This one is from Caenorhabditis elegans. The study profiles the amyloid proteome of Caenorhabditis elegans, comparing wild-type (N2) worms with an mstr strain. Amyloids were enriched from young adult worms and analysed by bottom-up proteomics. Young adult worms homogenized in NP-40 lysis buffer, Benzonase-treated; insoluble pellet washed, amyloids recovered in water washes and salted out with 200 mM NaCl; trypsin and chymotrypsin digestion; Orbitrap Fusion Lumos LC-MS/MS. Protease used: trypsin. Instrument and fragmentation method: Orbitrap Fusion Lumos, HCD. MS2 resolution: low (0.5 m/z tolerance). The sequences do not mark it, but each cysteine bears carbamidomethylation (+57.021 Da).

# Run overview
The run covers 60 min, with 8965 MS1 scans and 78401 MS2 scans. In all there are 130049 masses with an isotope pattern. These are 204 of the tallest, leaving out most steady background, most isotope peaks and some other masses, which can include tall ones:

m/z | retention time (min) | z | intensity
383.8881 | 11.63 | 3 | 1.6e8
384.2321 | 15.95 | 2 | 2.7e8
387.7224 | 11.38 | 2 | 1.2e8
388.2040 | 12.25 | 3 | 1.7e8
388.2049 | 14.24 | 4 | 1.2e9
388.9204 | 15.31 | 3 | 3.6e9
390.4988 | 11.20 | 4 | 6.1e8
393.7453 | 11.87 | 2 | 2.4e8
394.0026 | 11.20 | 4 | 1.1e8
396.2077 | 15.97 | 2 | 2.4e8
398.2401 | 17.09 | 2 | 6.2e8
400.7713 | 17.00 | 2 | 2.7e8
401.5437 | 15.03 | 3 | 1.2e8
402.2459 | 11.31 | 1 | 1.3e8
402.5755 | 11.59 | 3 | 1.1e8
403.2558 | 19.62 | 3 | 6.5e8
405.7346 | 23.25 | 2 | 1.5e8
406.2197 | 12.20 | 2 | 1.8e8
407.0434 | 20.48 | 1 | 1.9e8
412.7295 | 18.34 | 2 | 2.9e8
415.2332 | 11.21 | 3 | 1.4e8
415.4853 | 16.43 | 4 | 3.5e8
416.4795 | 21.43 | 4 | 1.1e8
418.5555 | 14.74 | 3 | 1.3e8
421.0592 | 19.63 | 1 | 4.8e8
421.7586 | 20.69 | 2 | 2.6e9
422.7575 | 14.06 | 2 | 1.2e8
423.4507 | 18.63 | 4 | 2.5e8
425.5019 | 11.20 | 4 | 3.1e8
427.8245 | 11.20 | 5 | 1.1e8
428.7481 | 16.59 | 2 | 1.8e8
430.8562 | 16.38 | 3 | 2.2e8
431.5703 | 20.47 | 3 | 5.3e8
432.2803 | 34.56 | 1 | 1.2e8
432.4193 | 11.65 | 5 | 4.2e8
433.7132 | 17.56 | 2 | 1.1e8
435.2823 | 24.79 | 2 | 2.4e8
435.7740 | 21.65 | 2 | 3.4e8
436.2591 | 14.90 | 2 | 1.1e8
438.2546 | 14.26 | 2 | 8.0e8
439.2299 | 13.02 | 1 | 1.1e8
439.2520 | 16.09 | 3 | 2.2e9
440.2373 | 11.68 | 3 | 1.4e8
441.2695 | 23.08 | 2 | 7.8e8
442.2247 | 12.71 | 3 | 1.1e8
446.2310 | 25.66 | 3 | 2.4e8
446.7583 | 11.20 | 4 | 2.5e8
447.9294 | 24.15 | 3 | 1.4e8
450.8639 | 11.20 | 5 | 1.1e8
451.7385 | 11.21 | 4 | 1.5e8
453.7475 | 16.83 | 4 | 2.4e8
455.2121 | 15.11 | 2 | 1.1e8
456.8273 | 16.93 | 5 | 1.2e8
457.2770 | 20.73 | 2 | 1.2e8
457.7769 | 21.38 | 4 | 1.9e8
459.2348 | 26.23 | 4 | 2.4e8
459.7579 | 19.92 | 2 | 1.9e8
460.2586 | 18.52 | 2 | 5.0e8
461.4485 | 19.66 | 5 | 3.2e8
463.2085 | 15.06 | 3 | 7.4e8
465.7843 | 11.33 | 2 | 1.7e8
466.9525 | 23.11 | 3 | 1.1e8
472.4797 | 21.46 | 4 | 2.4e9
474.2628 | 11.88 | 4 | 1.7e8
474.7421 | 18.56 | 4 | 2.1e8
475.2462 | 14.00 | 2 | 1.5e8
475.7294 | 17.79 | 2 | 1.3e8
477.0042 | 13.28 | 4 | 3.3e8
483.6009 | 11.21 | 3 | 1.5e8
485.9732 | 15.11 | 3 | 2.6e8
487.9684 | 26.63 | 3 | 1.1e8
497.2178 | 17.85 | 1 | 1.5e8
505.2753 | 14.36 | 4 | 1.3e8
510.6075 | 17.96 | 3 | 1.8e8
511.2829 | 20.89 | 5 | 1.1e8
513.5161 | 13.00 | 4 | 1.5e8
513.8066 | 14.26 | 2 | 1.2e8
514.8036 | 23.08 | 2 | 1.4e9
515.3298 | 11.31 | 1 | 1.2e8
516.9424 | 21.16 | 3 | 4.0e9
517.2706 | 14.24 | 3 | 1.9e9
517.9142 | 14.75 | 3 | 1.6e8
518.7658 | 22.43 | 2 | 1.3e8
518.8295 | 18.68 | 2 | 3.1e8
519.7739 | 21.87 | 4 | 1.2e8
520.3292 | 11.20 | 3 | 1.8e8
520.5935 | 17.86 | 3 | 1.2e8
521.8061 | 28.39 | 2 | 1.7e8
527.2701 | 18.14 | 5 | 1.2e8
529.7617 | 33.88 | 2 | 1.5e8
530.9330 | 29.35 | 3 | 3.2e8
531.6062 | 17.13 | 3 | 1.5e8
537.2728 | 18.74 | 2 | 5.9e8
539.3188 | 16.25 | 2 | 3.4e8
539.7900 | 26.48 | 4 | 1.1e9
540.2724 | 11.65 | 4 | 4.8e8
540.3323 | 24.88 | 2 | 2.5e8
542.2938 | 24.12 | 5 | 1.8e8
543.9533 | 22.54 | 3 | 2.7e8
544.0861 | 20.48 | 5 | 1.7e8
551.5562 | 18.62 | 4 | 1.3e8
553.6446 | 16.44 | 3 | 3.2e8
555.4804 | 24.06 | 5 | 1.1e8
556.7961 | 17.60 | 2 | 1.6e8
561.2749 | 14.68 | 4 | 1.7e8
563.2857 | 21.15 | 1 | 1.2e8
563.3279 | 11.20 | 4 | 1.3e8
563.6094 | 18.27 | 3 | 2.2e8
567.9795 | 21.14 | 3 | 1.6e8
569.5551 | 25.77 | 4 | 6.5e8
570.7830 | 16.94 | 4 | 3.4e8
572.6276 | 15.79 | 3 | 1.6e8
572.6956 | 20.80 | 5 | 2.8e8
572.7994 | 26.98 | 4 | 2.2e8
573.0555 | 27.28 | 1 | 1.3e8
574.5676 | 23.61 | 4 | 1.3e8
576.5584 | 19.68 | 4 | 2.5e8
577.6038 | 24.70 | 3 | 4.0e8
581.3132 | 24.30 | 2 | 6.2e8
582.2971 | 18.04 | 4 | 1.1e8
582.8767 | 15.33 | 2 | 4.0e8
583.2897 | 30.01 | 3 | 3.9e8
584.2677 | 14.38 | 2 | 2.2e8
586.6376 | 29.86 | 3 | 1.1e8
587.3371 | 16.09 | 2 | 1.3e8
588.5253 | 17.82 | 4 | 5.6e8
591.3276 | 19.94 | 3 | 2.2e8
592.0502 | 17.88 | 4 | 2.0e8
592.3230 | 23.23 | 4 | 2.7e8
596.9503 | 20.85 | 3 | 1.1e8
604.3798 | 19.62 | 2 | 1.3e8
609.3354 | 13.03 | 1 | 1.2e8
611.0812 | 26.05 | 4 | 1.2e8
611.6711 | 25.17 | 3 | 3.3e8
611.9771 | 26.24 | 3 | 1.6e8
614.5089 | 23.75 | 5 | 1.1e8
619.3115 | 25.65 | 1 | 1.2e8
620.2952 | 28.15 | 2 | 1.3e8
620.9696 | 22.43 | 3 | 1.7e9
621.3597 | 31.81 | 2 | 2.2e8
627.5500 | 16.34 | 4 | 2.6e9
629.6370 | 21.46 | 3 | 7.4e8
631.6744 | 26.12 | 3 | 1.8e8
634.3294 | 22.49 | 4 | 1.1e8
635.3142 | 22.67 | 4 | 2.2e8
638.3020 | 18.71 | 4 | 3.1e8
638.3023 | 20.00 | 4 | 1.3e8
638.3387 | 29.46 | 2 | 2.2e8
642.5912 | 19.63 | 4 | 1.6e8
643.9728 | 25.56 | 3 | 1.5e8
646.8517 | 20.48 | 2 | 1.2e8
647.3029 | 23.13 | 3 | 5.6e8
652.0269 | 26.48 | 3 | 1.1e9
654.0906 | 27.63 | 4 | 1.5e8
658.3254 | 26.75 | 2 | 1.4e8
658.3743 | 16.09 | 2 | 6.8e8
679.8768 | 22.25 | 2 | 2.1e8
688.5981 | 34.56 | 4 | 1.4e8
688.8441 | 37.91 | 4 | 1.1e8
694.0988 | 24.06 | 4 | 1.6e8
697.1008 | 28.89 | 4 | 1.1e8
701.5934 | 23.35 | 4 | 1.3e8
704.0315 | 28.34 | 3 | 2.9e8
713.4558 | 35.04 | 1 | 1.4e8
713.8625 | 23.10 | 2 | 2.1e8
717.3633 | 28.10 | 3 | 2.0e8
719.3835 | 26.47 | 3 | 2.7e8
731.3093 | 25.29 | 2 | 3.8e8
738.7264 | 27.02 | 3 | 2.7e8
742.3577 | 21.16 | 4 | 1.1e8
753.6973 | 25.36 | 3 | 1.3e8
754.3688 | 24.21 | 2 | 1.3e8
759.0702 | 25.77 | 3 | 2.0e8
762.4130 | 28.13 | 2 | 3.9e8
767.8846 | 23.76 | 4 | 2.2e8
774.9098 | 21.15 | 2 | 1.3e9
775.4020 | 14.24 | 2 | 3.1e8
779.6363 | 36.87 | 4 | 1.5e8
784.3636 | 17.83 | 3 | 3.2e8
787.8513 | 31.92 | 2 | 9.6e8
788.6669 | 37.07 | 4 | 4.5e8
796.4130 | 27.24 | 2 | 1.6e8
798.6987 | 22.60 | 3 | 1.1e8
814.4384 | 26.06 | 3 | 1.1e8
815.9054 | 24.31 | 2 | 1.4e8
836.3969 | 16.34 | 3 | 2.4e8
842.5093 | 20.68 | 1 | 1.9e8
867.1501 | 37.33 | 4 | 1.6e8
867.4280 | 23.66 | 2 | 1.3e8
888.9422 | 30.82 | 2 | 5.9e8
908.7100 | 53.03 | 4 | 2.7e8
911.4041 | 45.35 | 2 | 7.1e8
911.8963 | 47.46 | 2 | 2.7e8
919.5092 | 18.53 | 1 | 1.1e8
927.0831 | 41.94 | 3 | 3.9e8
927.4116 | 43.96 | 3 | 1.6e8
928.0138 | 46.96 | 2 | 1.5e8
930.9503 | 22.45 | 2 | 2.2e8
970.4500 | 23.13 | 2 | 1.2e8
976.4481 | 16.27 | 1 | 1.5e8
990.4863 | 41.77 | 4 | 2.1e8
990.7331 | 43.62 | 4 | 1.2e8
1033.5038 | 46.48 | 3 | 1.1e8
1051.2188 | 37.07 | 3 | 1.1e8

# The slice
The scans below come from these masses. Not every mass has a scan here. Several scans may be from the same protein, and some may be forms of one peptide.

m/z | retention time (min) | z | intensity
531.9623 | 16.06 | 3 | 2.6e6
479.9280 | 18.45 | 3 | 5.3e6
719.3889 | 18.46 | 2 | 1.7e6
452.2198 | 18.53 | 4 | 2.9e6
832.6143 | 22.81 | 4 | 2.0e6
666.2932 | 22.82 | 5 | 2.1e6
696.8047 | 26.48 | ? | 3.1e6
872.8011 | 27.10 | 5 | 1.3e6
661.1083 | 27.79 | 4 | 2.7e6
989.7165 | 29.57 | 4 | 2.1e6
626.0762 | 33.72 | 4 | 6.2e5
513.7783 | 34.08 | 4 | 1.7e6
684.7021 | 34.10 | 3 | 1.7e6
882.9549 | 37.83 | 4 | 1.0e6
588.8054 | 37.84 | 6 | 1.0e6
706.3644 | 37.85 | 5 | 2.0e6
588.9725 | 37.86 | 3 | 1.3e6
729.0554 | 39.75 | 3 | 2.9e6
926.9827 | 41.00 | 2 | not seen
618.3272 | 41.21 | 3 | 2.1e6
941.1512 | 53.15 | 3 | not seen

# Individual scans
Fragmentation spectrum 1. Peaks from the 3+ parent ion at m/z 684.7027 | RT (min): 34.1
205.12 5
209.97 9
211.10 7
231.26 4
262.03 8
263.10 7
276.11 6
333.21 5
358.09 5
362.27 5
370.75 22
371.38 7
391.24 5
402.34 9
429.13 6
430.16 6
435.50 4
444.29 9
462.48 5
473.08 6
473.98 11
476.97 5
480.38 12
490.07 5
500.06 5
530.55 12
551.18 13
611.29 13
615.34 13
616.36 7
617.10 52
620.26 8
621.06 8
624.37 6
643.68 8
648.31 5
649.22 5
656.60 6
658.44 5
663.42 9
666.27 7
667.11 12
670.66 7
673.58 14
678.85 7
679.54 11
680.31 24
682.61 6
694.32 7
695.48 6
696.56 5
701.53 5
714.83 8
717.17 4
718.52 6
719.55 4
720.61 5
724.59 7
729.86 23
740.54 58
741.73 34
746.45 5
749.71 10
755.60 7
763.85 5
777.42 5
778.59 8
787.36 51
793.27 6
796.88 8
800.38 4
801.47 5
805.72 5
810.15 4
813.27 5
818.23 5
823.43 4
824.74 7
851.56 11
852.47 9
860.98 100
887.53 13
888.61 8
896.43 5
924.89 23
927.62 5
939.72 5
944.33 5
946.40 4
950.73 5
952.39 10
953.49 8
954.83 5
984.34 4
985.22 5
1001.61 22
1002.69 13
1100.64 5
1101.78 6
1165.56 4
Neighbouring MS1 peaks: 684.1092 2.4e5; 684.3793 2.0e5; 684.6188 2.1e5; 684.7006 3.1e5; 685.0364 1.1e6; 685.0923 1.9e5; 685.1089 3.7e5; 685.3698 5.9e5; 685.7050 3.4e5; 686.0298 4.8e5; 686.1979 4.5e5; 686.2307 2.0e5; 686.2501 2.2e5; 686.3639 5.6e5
Best match: GFKFDVEEVNFPLKNLR, probability 0.99
Interpreted peaks: 205.12 b2; 333.21 b3; 370.75 y6++; 402.34 y3; 444.29 y7++; 480.38 b4; 530.55 y4; 551.18 y9++ or b14+++; 615.34 y10++; 617.10 y15+++; 680.31 y11++; 694.32 b6; 729.86 y12++; 740.54 y6; 741.73 y6 isotope; 787.36 y13++; 823.43 b7; 851.56 y14-H2O++; 887.53 y7; 888.61 y7 isotope; 924.89 y15++; 952.39 b8; 1001.61 y8; 1002.69 y8 isotope; 1100.64 y9; 1165.56 b10

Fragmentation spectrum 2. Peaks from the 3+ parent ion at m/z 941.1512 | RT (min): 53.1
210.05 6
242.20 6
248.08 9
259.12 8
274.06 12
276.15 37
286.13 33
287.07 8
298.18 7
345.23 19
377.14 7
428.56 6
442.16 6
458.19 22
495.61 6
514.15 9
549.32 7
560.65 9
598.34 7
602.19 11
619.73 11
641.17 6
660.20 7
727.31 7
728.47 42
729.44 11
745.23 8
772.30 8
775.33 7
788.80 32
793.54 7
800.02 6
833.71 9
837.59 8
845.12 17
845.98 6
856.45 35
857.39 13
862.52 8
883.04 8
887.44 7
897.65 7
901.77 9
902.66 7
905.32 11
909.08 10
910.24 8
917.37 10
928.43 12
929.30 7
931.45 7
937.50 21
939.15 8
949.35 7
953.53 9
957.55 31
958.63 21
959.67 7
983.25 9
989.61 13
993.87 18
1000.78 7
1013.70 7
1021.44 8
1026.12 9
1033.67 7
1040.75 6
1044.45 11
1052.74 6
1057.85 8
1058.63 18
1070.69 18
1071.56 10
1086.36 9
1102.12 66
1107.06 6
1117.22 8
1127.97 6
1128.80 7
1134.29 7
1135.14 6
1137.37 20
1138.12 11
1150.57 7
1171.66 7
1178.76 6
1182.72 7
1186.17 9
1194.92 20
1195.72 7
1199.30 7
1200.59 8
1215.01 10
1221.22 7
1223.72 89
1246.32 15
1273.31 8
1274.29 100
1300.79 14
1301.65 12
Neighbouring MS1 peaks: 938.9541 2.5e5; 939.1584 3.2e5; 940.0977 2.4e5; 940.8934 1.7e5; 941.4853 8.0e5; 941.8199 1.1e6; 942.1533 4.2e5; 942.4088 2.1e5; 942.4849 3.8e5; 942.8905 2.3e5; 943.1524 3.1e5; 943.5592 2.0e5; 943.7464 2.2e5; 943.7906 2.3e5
Best match: DCTGDASEIALLKFTELTQGNVIAVR, probability 0.99
Interpreted peaks: 248.08 a2; 274.06 y2; 276.15 b2; 345.23 y3; 377.14 b3; 458.19 y4; 549.32 b5; 602.19 b6-H2O; 728.47 y7; 729.44 y7 isotope; 788.80 y14++; 845.12 y15++; 856.45 y8; 857.39 y8 isotope; 901.77 y16++; 931.45 b9-H2O; 937.50 y17++; 949.35 b9; 957.55 y9; 958.63 y9 isotope; 993.87 y18++; 1070.69 y10; 1071.56 y10 isotope; 1102.12 y20++; 1137.37 y21++; 1194.92 y22++; 1300.79 y12; 1301.65 y12 isotope

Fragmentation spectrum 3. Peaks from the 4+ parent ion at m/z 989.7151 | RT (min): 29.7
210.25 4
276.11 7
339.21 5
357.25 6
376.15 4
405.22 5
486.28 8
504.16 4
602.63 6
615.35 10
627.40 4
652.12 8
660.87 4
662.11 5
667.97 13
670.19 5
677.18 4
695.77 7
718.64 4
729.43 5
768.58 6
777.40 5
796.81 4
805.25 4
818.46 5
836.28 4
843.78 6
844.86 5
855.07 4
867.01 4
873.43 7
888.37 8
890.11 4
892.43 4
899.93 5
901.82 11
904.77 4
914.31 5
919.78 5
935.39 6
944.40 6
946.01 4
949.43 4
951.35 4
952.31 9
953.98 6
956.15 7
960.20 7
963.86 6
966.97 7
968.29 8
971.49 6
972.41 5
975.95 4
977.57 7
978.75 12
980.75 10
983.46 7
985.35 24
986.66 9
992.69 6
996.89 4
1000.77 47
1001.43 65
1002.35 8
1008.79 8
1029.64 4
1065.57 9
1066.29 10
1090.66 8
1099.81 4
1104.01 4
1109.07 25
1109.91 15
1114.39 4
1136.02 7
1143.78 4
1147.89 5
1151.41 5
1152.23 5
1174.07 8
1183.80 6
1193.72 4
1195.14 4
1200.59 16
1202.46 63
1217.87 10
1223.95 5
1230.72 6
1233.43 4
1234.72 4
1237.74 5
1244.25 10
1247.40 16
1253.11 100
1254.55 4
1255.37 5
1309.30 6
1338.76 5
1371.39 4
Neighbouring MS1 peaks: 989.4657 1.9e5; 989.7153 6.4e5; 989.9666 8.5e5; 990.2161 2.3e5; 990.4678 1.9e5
Best match: VVSAFGFKVDNSSLTGESEPQSRSPDCTNENPLETR isolated at M+1, probability 0.85 / VVSAFGFKVDNSSLTGESEPQ[Deamidated]SRSPDCTNENPLETR, probability 0.10 / VVSAFGFKVDN[Deamidated]SSLTGESEPQSRSPDCTNENPLETR, probability 0.05
The 1 Da shift has two readings: isotope or deamidation.
Interpreted peaks for the first candidate: 276.11 y2; 339.21 b4-H2O; 357.25 b4; 405.22 y3; 486.28 b5-H2O; 504.16 b5; 615.35 y5; 729.43 y6; 818.46 b8-H2O; 935.39 b9; 952.31 y16++; 985.35 p-H2O++++; 1000.77 y17++; 1065.57 y18++; 1090.66 b21++; 1109.07 y19++; 1200.59 y32+++; 1202.46 y21++; 1338.76 b13

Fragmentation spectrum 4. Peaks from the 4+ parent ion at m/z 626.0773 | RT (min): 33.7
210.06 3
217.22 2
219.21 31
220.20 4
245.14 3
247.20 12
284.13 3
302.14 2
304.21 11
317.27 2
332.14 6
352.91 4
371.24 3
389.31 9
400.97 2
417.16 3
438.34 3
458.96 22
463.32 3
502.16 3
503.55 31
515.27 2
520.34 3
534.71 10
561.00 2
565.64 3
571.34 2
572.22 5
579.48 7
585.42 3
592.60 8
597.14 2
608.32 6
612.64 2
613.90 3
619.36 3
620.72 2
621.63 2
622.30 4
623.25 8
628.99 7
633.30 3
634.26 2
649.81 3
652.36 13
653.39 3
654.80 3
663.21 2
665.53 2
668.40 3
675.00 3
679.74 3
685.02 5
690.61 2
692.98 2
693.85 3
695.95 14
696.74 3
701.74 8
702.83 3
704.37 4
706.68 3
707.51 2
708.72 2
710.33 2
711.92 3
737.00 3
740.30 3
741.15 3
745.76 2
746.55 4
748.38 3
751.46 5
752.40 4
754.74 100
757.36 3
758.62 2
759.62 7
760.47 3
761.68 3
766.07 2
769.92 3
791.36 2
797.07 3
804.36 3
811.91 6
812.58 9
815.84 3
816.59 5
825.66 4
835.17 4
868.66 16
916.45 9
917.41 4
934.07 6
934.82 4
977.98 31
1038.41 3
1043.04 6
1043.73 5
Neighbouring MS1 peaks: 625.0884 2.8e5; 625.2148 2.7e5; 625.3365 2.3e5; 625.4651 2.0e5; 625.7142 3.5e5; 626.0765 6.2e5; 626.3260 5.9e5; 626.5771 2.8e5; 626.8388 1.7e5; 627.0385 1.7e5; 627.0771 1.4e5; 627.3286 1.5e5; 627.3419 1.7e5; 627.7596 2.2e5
Best match: FVGLMSMIDPPRAAVPDAVAKCR, probability 0.98
Interpreted peaks: 219.21 a2; 247.20 b2; 304.21 b3; 389.31 a4; 458.96 y8++; 463.32 y3; 503.55 y14+++; 623.25 y17+++; 633.30 y5; 652.36 y18+++; 695.95 y19+++; 704.37 y6; 754.74 y14++; 868.66 y16++; 916.45 y8; 917.41 y8 isotope; 977.98 y18++

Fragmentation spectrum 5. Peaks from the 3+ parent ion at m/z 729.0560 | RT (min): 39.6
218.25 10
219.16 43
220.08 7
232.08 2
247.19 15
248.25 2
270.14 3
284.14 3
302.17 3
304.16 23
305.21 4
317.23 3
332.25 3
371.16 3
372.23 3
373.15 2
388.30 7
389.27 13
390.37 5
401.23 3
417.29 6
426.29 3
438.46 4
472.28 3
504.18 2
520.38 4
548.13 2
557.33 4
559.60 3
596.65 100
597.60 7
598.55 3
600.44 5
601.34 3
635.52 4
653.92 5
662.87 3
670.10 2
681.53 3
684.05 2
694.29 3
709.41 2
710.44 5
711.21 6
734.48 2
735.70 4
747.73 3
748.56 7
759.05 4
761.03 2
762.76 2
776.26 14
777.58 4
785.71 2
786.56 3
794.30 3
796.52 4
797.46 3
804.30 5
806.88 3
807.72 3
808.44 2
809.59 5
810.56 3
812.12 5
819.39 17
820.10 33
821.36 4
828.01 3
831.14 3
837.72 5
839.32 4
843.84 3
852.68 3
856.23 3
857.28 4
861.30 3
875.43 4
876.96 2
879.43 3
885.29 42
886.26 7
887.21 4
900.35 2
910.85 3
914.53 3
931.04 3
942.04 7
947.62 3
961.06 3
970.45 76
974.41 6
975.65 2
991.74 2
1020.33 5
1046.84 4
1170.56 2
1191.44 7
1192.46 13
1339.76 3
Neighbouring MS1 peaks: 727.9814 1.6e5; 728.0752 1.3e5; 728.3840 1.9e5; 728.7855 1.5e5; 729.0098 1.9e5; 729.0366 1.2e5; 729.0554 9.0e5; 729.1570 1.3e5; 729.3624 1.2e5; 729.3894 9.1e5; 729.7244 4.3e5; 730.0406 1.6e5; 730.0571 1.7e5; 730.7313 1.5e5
Compared with scan 4, this peptide measures about 316.13 Da lighter. Shared peaks include scan 4's b2 and b3. Shifted by that mass, divided by the ion's charge: scan 4's y5 to 317.23 (y3 here), y6 to 388.30 (y4 here), y8 to 600.44 (y6 here), y14++ to 596.65 (y12++ here), y16++ to 710.44 (y14++ here).
Best match: FVGLMSMIDPPRAAVPDAVAK, probability 0.99
Interpreted peaks: 218.25 y2; 219.16 a2; 247.19 b2; 304.16 b3; 317.23 y3; 388.30 y4; 389.27 a4; 417.29 b4; 596.65 y12++; 600.44 y6; 601.34 y6 isotope; 653.92 y13++; 710.44 y14++; 776.26 y15++; 819.39 y16++; 879.43 b8; 885.29 y17++; 970.45 y19++

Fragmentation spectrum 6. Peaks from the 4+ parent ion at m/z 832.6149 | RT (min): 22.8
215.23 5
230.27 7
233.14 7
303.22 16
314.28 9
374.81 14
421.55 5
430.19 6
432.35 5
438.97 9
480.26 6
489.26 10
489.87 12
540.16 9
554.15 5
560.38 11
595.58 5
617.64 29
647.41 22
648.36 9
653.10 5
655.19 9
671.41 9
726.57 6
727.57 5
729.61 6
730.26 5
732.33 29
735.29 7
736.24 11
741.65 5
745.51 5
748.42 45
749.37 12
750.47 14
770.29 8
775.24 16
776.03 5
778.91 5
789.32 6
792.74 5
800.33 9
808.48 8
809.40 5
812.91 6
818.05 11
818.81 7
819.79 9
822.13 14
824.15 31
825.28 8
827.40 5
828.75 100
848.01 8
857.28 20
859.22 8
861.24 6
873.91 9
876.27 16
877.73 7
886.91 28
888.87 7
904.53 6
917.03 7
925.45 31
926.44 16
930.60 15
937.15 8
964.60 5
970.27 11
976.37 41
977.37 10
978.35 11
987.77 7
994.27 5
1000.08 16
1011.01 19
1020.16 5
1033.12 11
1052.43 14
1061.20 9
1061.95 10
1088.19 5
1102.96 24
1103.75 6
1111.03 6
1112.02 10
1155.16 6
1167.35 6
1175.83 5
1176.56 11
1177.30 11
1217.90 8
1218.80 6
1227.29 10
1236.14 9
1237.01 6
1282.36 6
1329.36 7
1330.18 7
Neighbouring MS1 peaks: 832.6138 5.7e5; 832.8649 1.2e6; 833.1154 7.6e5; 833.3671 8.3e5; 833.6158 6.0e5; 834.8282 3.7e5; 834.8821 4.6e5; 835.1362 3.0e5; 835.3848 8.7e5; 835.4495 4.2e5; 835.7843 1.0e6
Best match: MTVAHMWYDETIHECDTTETQTSQEKR, probability 0.99
Interpreted peaks: 233.14 b2; 303.22 y2; 374.81 y6++; 432.35 y3; 438.97 y7++; 489.26 y8++; 540.16 b5; 560.38 y4; 617.64 y15+++; 647.41 y5; 648.36 y5 isotope; 655.19 y16+++ or y11++; 671.41 b6; 748.42 y6; 749.37 y6 isotope; 808.48 b13++; 857.28 b7 or y14++; 876.27 y7; 925.45 y15++; 1061.20 b17++; 1236.14 y20++; 1329.36 y21++

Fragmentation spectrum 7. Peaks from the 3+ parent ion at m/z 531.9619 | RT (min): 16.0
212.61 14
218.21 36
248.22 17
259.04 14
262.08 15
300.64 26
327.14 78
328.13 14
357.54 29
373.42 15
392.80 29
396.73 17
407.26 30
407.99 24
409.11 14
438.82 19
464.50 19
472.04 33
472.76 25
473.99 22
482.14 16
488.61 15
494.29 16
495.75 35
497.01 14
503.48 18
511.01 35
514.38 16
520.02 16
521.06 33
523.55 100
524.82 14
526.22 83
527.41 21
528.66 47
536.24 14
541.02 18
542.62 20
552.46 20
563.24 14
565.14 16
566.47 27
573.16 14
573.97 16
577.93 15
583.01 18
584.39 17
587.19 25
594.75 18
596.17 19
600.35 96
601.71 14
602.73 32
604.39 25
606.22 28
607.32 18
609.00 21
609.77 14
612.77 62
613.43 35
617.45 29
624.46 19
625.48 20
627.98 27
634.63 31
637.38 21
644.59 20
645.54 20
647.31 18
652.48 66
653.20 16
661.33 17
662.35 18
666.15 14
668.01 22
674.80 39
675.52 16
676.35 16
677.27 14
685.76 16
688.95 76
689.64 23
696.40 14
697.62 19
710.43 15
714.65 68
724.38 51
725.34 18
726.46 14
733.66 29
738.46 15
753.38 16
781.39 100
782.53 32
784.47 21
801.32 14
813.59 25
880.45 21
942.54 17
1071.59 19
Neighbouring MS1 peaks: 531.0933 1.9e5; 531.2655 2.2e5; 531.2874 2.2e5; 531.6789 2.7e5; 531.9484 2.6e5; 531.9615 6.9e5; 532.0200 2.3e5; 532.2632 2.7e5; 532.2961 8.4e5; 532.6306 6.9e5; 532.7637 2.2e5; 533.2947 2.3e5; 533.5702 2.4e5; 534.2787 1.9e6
Best match: RGIPVEEVNPREAK, probability 0.99
Interpreted peaks: 218.21 y2; 327.14 b3 or b6++; 407.26 y7++; 472.04 y8++; 503.48 y4; 523.55 b5; 526.22 p-H2O+++; 536.24 y9++; 600.35 y5; 624.46 b11++ or a6; 634.63 y11++; 652.48 b6; 688.95 b12++; 714.65 y6; 724.38 b13++; 781.39 b7; 782.53 b7 isotope; 813.59 y7; 880.45 b8; 942.54 y8; 1071.59 y9

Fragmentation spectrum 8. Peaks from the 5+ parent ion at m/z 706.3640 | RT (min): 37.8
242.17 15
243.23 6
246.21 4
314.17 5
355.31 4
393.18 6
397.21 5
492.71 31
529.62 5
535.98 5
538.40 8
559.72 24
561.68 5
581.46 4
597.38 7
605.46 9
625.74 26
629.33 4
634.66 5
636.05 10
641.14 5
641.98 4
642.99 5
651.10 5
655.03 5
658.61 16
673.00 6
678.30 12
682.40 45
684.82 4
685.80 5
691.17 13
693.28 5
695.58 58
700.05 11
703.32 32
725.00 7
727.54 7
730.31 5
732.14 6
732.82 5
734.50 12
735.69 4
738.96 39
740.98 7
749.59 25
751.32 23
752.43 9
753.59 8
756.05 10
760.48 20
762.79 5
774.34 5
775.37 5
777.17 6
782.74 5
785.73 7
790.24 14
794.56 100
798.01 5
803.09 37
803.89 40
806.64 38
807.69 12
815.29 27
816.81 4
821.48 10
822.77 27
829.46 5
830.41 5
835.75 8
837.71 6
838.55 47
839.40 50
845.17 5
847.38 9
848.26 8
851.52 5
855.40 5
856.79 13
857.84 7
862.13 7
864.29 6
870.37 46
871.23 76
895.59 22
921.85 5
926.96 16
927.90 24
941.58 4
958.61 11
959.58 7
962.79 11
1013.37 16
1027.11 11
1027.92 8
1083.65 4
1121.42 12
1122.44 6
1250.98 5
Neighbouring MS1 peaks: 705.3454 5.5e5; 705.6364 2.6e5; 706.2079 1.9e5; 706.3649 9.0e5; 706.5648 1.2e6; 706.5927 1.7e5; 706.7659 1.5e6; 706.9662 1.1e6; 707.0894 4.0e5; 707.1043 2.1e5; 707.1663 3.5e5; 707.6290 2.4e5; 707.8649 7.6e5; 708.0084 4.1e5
Best match: AAVIHGSDLREMSEDQLAEIIKYHSEIVFAR, probability 0.99
Interpreted peaks: 492.71 y4 or b5; 538.40 b15+++; 605.46 y5; 625.74 y10++; 734.50 y6; 735.69 y6 isotope; 806.64 b15++; 962.79 b18++; 1027.11 b19++

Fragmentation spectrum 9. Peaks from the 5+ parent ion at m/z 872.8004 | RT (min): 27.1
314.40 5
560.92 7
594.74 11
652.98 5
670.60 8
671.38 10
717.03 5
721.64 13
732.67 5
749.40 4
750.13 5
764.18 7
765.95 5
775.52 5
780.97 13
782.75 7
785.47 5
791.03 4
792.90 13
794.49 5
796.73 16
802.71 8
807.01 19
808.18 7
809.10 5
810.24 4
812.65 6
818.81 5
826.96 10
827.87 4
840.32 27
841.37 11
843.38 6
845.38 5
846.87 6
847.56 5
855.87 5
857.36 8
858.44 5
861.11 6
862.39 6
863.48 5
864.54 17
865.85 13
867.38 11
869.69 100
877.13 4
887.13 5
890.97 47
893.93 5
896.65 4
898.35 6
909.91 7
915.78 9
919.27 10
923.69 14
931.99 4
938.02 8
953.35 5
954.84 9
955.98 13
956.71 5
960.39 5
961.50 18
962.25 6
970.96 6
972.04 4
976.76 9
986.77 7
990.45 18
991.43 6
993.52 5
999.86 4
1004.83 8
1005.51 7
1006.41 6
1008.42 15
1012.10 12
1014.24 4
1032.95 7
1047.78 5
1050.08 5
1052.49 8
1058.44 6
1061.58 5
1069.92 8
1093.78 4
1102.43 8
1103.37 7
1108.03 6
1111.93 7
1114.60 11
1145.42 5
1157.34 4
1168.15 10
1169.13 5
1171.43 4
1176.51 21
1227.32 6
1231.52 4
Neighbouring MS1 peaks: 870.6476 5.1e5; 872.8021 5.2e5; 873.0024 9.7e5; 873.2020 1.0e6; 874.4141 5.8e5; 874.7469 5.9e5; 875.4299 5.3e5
Best match: MTVAHMWYDETIHECDTTETQTSQ[Deamidated]EKRTGASFEALVR, probability 0.35 / MTVAHMWYDETIHECDTTETQTSQEKRTGASFEALVR isolated at M+1, probability 0.30
The 1 Da shift has two readings: isotope or deamidation.
Interpreted peaks for the first candidate: 671.38 b6; 857.36 b7; 858.44 b7 isotope; 890.97 y16++; 915.78 y24+++; 923.69 b23+++; 961.50 y25+++; 1069.92 y19++ or y28-H2O+++

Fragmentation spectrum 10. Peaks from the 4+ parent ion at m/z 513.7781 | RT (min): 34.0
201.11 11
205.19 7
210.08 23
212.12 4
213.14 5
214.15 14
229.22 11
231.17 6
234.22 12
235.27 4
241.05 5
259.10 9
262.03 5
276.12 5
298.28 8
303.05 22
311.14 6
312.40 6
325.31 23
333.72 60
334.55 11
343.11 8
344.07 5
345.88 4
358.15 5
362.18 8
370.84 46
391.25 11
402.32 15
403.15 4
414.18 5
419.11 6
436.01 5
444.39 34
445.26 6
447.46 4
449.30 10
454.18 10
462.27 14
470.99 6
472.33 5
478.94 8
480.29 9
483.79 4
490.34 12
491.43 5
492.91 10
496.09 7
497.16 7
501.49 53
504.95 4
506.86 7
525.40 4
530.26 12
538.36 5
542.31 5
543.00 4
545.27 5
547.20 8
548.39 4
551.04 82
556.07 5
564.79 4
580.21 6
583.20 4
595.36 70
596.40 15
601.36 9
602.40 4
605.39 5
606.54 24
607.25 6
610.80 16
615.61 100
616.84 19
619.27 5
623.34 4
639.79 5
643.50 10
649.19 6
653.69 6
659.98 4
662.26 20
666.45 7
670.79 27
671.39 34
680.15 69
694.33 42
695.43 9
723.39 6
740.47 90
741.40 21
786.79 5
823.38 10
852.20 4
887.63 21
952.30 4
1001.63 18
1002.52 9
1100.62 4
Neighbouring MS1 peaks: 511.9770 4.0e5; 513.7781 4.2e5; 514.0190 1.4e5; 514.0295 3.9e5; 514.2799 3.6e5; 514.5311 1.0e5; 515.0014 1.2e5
Same neutral mass as scan 1, in a different charge state and at about the same time. Recurring here: that scan's y6, y6++, y7, y7++, y8, y9, y10++ and y11++.
Best match: GFKFDVEEVNFPLKNLR, probability 0.99
Interpreted peaks: 205.19 b2; 298.28 b5++; 370.84 y6++; 402.32 y3; 403.15 y3 isotope; 444.39 y7++; 462.27 b4-H2O; 480.29 b4; 501.49 y8++; 530.26 y4; 551.04 y9++; 595.36 b5; 596.40 b5 isotope; 606.54 y10-H2O++; 615.61 y10++; 643.50 y5; 680.15 y11++; 694.33 b6; 695.43 b6 isotope; 740.47 y6; 741.40 y6 isotope; 823.38 b7; 887.63 y7; 1001.63 y8; 1002.52 y8 isotope; 1100.62 y9

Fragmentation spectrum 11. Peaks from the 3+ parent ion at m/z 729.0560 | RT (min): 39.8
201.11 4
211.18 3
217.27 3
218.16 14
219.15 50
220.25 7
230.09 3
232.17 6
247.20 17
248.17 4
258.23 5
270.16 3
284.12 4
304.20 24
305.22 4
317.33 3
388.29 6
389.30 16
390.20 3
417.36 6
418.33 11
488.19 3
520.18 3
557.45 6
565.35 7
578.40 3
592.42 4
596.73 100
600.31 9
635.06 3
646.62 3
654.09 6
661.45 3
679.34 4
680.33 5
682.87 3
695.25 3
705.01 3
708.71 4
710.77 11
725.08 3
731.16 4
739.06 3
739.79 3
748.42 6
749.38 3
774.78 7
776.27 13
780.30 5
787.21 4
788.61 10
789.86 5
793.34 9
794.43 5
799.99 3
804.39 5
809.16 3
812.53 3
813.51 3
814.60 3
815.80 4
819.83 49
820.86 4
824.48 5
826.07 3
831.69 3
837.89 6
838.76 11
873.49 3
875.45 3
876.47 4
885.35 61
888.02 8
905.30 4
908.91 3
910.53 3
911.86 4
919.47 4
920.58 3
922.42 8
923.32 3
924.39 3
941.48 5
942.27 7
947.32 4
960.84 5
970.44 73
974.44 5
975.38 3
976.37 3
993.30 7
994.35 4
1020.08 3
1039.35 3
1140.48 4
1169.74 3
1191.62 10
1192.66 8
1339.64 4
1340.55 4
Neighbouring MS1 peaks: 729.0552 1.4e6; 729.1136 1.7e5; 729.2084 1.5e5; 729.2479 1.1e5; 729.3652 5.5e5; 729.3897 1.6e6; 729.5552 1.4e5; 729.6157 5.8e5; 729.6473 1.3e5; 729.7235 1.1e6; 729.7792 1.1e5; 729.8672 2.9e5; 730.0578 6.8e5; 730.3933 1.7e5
The same precursor as scan 5 and at about the same time. Shared peaks include that scan's y4, y6, y12++, y14++, y15++, y16++, y17++ and y19++.
Best match: FVGLMSMIDPPRAAVPDAVAK, probability 0.99
Interpreted peaks: 201.11 y2-NH3; 218.16 y2; 219.15 a2; 247.20 b2; 304.20 b3; 388.29 y4; 389.30 a4; 417.36 b4; 596.73 y12++; 600.31 y6; 710.77 y14++; 776.27 y15++; 793.34 b15++; 819.83 y16++; 824.48 y9-NH3; 885.35 y17++; 941.48 y18++; 970.44 y19++; 1191.62 y12; 1192.66 y12 isotope

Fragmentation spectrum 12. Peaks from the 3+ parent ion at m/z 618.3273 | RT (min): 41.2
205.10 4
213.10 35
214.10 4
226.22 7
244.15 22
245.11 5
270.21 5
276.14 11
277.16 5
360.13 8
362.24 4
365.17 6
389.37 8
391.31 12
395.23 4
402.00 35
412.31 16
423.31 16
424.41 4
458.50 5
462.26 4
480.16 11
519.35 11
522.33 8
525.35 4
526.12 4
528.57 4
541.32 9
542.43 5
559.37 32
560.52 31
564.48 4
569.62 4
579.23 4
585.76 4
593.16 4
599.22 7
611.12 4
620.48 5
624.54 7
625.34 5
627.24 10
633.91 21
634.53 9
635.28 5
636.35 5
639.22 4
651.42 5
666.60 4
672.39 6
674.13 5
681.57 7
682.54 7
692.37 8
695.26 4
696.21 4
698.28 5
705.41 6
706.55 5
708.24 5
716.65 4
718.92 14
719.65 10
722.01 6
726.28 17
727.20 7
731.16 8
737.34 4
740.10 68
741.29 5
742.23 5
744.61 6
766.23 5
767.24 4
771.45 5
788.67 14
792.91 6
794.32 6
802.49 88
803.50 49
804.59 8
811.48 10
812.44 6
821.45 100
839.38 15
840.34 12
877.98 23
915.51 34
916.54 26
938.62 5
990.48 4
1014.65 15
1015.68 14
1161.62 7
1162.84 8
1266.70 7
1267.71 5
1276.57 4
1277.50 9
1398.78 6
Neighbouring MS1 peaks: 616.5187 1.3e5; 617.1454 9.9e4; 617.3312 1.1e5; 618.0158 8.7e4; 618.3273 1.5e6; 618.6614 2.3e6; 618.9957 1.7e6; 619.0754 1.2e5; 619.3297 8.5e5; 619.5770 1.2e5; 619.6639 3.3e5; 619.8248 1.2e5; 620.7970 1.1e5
Best match: VLGFCDFVLPADKFPK, probability 0.99
Interpreted peaks: 213.10 b2; 244.15 y2; 270.21 b3; 391.31 y3; 402.00 y7++; 519.35 y4; 559.37 b5-H2O; 634.53 y5; 692.37 b6; 705.41 y6; 718.92 y12++; 802.49 y7; 803.50 y7 isotope; 811.48 a7; 839.38 b7; 915.51 y8; 1014.65 y9; 1161.62 y10

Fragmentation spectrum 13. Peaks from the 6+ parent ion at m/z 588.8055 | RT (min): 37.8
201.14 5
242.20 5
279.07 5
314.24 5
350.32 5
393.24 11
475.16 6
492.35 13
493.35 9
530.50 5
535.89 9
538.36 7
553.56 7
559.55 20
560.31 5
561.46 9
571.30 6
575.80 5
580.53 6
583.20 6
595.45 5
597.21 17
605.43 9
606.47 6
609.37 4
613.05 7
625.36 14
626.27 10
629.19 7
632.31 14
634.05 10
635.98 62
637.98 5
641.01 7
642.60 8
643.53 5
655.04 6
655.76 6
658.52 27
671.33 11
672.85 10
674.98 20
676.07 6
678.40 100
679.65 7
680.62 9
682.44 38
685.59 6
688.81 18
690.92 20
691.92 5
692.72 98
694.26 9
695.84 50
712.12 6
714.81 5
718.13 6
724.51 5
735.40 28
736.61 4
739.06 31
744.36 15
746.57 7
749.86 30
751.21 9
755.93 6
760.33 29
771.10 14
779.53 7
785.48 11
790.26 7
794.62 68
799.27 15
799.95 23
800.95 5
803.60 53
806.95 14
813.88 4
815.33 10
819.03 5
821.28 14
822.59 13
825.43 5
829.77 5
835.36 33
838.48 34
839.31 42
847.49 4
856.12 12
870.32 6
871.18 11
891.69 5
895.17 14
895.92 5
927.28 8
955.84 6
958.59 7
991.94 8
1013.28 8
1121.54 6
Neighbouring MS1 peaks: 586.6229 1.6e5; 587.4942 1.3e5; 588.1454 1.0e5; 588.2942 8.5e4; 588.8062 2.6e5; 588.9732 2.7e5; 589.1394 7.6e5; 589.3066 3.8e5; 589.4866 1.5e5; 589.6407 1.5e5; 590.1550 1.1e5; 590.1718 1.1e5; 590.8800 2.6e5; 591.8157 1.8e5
Best match: AAVIHGSDLREMSEDQLAEIIKYHSEIVFAR, probability 0.99
Interpreted peaks: 242.20 b3; 393.24 y3; 492.35 y4 or b5; 561.46 y9++; 597.21 y15+++; 605.43 y5; 625.36 y10++; 678.40 y17+++; 751.21 b8; 821.28 y7; 838.48 y14++; 895.17 y15++; 958.59 y8; 1121.54 y9

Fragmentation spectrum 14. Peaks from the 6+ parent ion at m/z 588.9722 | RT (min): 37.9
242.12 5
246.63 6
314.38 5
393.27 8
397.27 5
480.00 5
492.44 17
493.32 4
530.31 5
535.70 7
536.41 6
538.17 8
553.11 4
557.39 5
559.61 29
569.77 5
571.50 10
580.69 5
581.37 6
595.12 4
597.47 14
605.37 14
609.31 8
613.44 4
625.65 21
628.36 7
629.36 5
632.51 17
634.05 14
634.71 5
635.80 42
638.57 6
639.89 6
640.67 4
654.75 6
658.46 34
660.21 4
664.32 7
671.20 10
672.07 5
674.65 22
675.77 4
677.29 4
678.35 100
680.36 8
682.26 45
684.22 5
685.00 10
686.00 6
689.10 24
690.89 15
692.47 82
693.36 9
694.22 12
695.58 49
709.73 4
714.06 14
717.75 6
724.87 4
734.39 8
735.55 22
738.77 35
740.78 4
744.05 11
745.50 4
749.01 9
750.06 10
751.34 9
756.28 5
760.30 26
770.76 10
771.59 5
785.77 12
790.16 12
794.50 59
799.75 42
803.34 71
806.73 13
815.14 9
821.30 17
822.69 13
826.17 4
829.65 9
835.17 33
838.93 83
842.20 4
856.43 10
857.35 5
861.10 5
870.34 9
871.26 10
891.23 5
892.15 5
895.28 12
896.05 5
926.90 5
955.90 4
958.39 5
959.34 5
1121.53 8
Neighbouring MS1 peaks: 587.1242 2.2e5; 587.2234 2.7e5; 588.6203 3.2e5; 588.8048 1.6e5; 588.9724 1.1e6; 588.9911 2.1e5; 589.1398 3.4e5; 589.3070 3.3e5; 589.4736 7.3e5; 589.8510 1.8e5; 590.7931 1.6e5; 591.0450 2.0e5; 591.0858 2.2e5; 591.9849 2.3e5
Best match: AAVIHGSDLREMSEDQLAEIIKYHSEIVFAR isolated at M+1, probability 0.99
Interpreted peaks: 242.12 b3; 393.27 y3; 492.44 y4 or b5; 538.17 b15+++; 605.37 y5; 625.65 y10++; 678.35 y17+++; 682.26 y11++; 734.39 y6; 738.77 y12++; 749.01 b14++; 751.34 b8; 803.34 b22+++ or y13++; 806.73 b15++; 821.30 y7; 870.34 b16++; 895.28 y15++

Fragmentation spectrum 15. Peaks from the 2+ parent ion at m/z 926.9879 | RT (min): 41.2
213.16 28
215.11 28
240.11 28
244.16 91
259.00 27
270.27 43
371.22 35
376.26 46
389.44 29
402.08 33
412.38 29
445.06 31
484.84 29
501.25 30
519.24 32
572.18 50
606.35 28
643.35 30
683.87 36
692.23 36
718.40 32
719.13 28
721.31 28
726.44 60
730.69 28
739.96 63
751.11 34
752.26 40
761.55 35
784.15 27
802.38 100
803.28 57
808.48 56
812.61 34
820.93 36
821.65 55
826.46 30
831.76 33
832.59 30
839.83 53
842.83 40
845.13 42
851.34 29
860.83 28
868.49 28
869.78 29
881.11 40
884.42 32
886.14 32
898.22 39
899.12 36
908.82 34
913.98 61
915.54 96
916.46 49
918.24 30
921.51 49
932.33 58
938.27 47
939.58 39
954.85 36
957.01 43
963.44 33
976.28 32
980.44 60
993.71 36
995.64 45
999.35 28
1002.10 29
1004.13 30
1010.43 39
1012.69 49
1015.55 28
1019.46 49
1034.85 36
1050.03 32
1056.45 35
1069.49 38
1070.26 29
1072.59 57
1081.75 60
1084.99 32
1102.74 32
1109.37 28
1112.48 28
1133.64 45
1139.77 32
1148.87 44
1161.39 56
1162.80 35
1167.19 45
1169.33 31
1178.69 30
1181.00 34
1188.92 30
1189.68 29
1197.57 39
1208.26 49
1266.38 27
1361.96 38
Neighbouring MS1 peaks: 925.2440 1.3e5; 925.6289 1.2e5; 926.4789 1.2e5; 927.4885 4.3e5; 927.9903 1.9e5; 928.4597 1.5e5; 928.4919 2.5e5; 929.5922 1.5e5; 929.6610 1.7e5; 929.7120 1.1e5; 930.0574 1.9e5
The same neutral mass as scan 12, at another charge and at about the same time. Shared peaks include scan 12's b3, b6, y2, y4, y7, y8, y10 and y12++.
Best match: VLGFCDFVLPADKFPK, probability 0.99
Interpreted peaks: 213.16 b2; 244.16 y2; 270.27 b3; 501.25 y4-H2O; 519.24 y4; 692.23 b6; 719.13 y12++; 802.38 y7; 803.28 y7 isotope; 820.93 y14++; 868.49 y15-H2O++; 915.54 y8; 916.46 y8 isotope; 918.24 p-H2O++; 938.27 b8; 1161.39 y10

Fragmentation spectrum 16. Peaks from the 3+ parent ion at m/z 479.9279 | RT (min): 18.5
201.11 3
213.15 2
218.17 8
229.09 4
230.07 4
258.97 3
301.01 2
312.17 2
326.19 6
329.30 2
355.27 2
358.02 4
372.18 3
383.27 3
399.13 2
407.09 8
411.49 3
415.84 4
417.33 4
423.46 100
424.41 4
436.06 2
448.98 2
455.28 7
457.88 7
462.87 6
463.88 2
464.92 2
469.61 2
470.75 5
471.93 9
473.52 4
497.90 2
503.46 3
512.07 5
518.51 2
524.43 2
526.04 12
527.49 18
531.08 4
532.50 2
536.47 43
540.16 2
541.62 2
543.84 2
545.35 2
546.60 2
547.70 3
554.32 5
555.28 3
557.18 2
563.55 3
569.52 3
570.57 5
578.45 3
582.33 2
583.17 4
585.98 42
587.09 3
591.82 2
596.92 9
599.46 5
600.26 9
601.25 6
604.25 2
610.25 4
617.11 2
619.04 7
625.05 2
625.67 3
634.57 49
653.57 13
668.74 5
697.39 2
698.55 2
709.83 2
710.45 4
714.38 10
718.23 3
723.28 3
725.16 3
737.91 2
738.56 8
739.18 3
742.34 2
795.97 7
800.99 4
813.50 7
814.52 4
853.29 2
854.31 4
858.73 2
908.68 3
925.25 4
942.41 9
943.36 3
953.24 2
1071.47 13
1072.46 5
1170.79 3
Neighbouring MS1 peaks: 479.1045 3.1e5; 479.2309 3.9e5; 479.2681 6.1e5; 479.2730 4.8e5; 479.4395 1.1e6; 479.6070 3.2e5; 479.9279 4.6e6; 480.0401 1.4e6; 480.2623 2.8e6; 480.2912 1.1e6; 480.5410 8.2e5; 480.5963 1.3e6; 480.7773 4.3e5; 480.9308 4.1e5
Against scan 7, this peptide measures about 156.10 Da lighter. The peaks in common include that scan's y5, y6, y7, y8, y8++, y9, y9++ and y11++.
Best match: GIPVEEVNPREAK, probability 0.99
Interpreted peaks: 218.17 y2; 423.46 y11+++; 471.93 y8++; 527.49 y9-H2O++; 536.47 y9++; 585.98 y10++; 600.26 y5; 634.57 y11++; 714.38 y6; 813.50 y7; 814.52 y7 isotope; 942.41 y8; 943.36 y8 isotope; 1071.47 y9; 1072.46 y9 isotope

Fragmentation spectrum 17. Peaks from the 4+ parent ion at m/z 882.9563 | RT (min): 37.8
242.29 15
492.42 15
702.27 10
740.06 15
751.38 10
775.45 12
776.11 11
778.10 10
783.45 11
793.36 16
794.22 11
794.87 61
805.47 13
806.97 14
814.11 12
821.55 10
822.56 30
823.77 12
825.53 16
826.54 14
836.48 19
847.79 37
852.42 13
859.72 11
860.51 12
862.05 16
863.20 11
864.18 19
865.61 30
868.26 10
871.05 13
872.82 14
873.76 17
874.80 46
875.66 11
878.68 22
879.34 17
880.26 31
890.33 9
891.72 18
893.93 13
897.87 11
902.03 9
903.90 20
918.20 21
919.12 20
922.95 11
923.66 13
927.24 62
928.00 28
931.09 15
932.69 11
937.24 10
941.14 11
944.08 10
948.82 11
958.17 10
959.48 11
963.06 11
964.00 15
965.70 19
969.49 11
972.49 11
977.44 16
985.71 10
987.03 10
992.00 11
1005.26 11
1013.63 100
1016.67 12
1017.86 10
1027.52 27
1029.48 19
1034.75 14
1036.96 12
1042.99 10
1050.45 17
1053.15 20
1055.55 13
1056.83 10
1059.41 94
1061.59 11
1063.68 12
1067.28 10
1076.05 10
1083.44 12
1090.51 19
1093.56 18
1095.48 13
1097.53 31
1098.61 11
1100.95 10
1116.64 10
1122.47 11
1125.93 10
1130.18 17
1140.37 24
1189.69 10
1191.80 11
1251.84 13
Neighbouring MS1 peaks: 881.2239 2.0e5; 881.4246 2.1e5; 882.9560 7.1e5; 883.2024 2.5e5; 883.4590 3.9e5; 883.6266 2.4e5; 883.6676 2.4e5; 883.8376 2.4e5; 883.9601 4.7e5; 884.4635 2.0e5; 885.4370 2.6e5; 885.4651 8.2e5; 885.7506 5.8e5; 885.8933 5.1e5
Best match: AAVIHGSDLREMSEDQLAEIIKYHSEIVFAR isolated at M+1, probability 0.55
Interpreted peaks: 242.29 b3; 492.42 y4 or b5; 751.38 b8; 821.55 y7; 927.24 b17++; 1016.67 y17++; 1083.44 b20++; 1140.37 b21++

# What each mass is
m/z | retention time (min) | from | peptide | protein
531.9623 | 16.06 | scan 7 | RGIPVEEVNPREAK | eat-6
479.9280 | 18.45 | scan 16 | GIPVEEVNPREAK | eat-6
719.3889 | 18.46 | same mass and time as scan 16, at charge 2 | GIPVEEVNPREAK | eat-6
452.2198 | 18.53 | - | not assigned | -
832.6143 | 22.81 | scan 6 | MTVAHMWYDETIHECDTTETQTSQEKR | eat-6
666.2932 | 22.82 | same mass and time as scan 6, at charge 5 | MTVAHMWYDETIHECDTTETQTSQEKR | eat-6
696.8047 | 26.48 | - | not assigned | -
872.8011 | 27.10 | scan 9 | MTVAHMWYDETIHECDTTETQTSQ[Deamidated]EKRTGASFEALVR (only a guess) | eat-6, if the peptide is right
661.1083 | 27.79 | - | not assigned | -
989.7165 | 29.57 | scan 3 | VVSAFGFKVDNSSLTGESEPQSRSPDCTNENPLETR isolated at M+1 | eat-6
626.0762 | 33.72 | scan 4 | FVGLMSMIDPPRAAVPDAVAKCR | eat-6
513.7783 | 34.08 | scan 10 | GFKFDVEEVNFPLKNLR | eat-6
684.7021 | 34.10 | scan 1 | GFKFDVEEVNFPLKNLR | eat-6
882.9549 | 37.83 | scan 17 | AAVIHGSDLREMSEDQLAEIIKYHSEIVFAR isolated at M+1 (uncertain) | eat-6, if the peptide is right
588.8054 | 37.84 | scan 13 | AAVIHGSDLREMSEDQLAEIIKYHSEIVFAR | eat-6
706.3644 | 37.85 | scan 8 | AAVIHGSDLREMSEDQLAEIIKYHSEIVFAR | eat-6
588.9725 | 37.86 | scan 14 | AAVIHGSDLREMSEDQLAEIIKYHSEIVFAR isolated at M+1 | eat-6
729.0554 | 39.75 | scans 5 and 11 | FVGLMSMIDPPRAAVPDAVAK | eat-6
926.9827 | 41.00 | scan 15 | VLGFCDFVLPADKFPK | eat-6
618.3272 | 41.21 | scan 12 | VLGFCDFVLPADKFPK | eat-6
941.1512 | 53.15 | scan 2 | DCTGDASEIALLKFTELTQGNVIAVR | eat-6

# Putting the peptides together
- Scans 1, 2, 3, 4, 5, 6, 7, 8, 10, 11, 12, 13, 14, 15 and 16: 10 peptides of Sodium/potassium-transporting ATPase subunit alpha (eat-6, P90735). These scans cover residues 183-218, 364-390, 423-448, 525-580 and 621-665 of its 996 residues. Scans 9 and 17 may belong here too.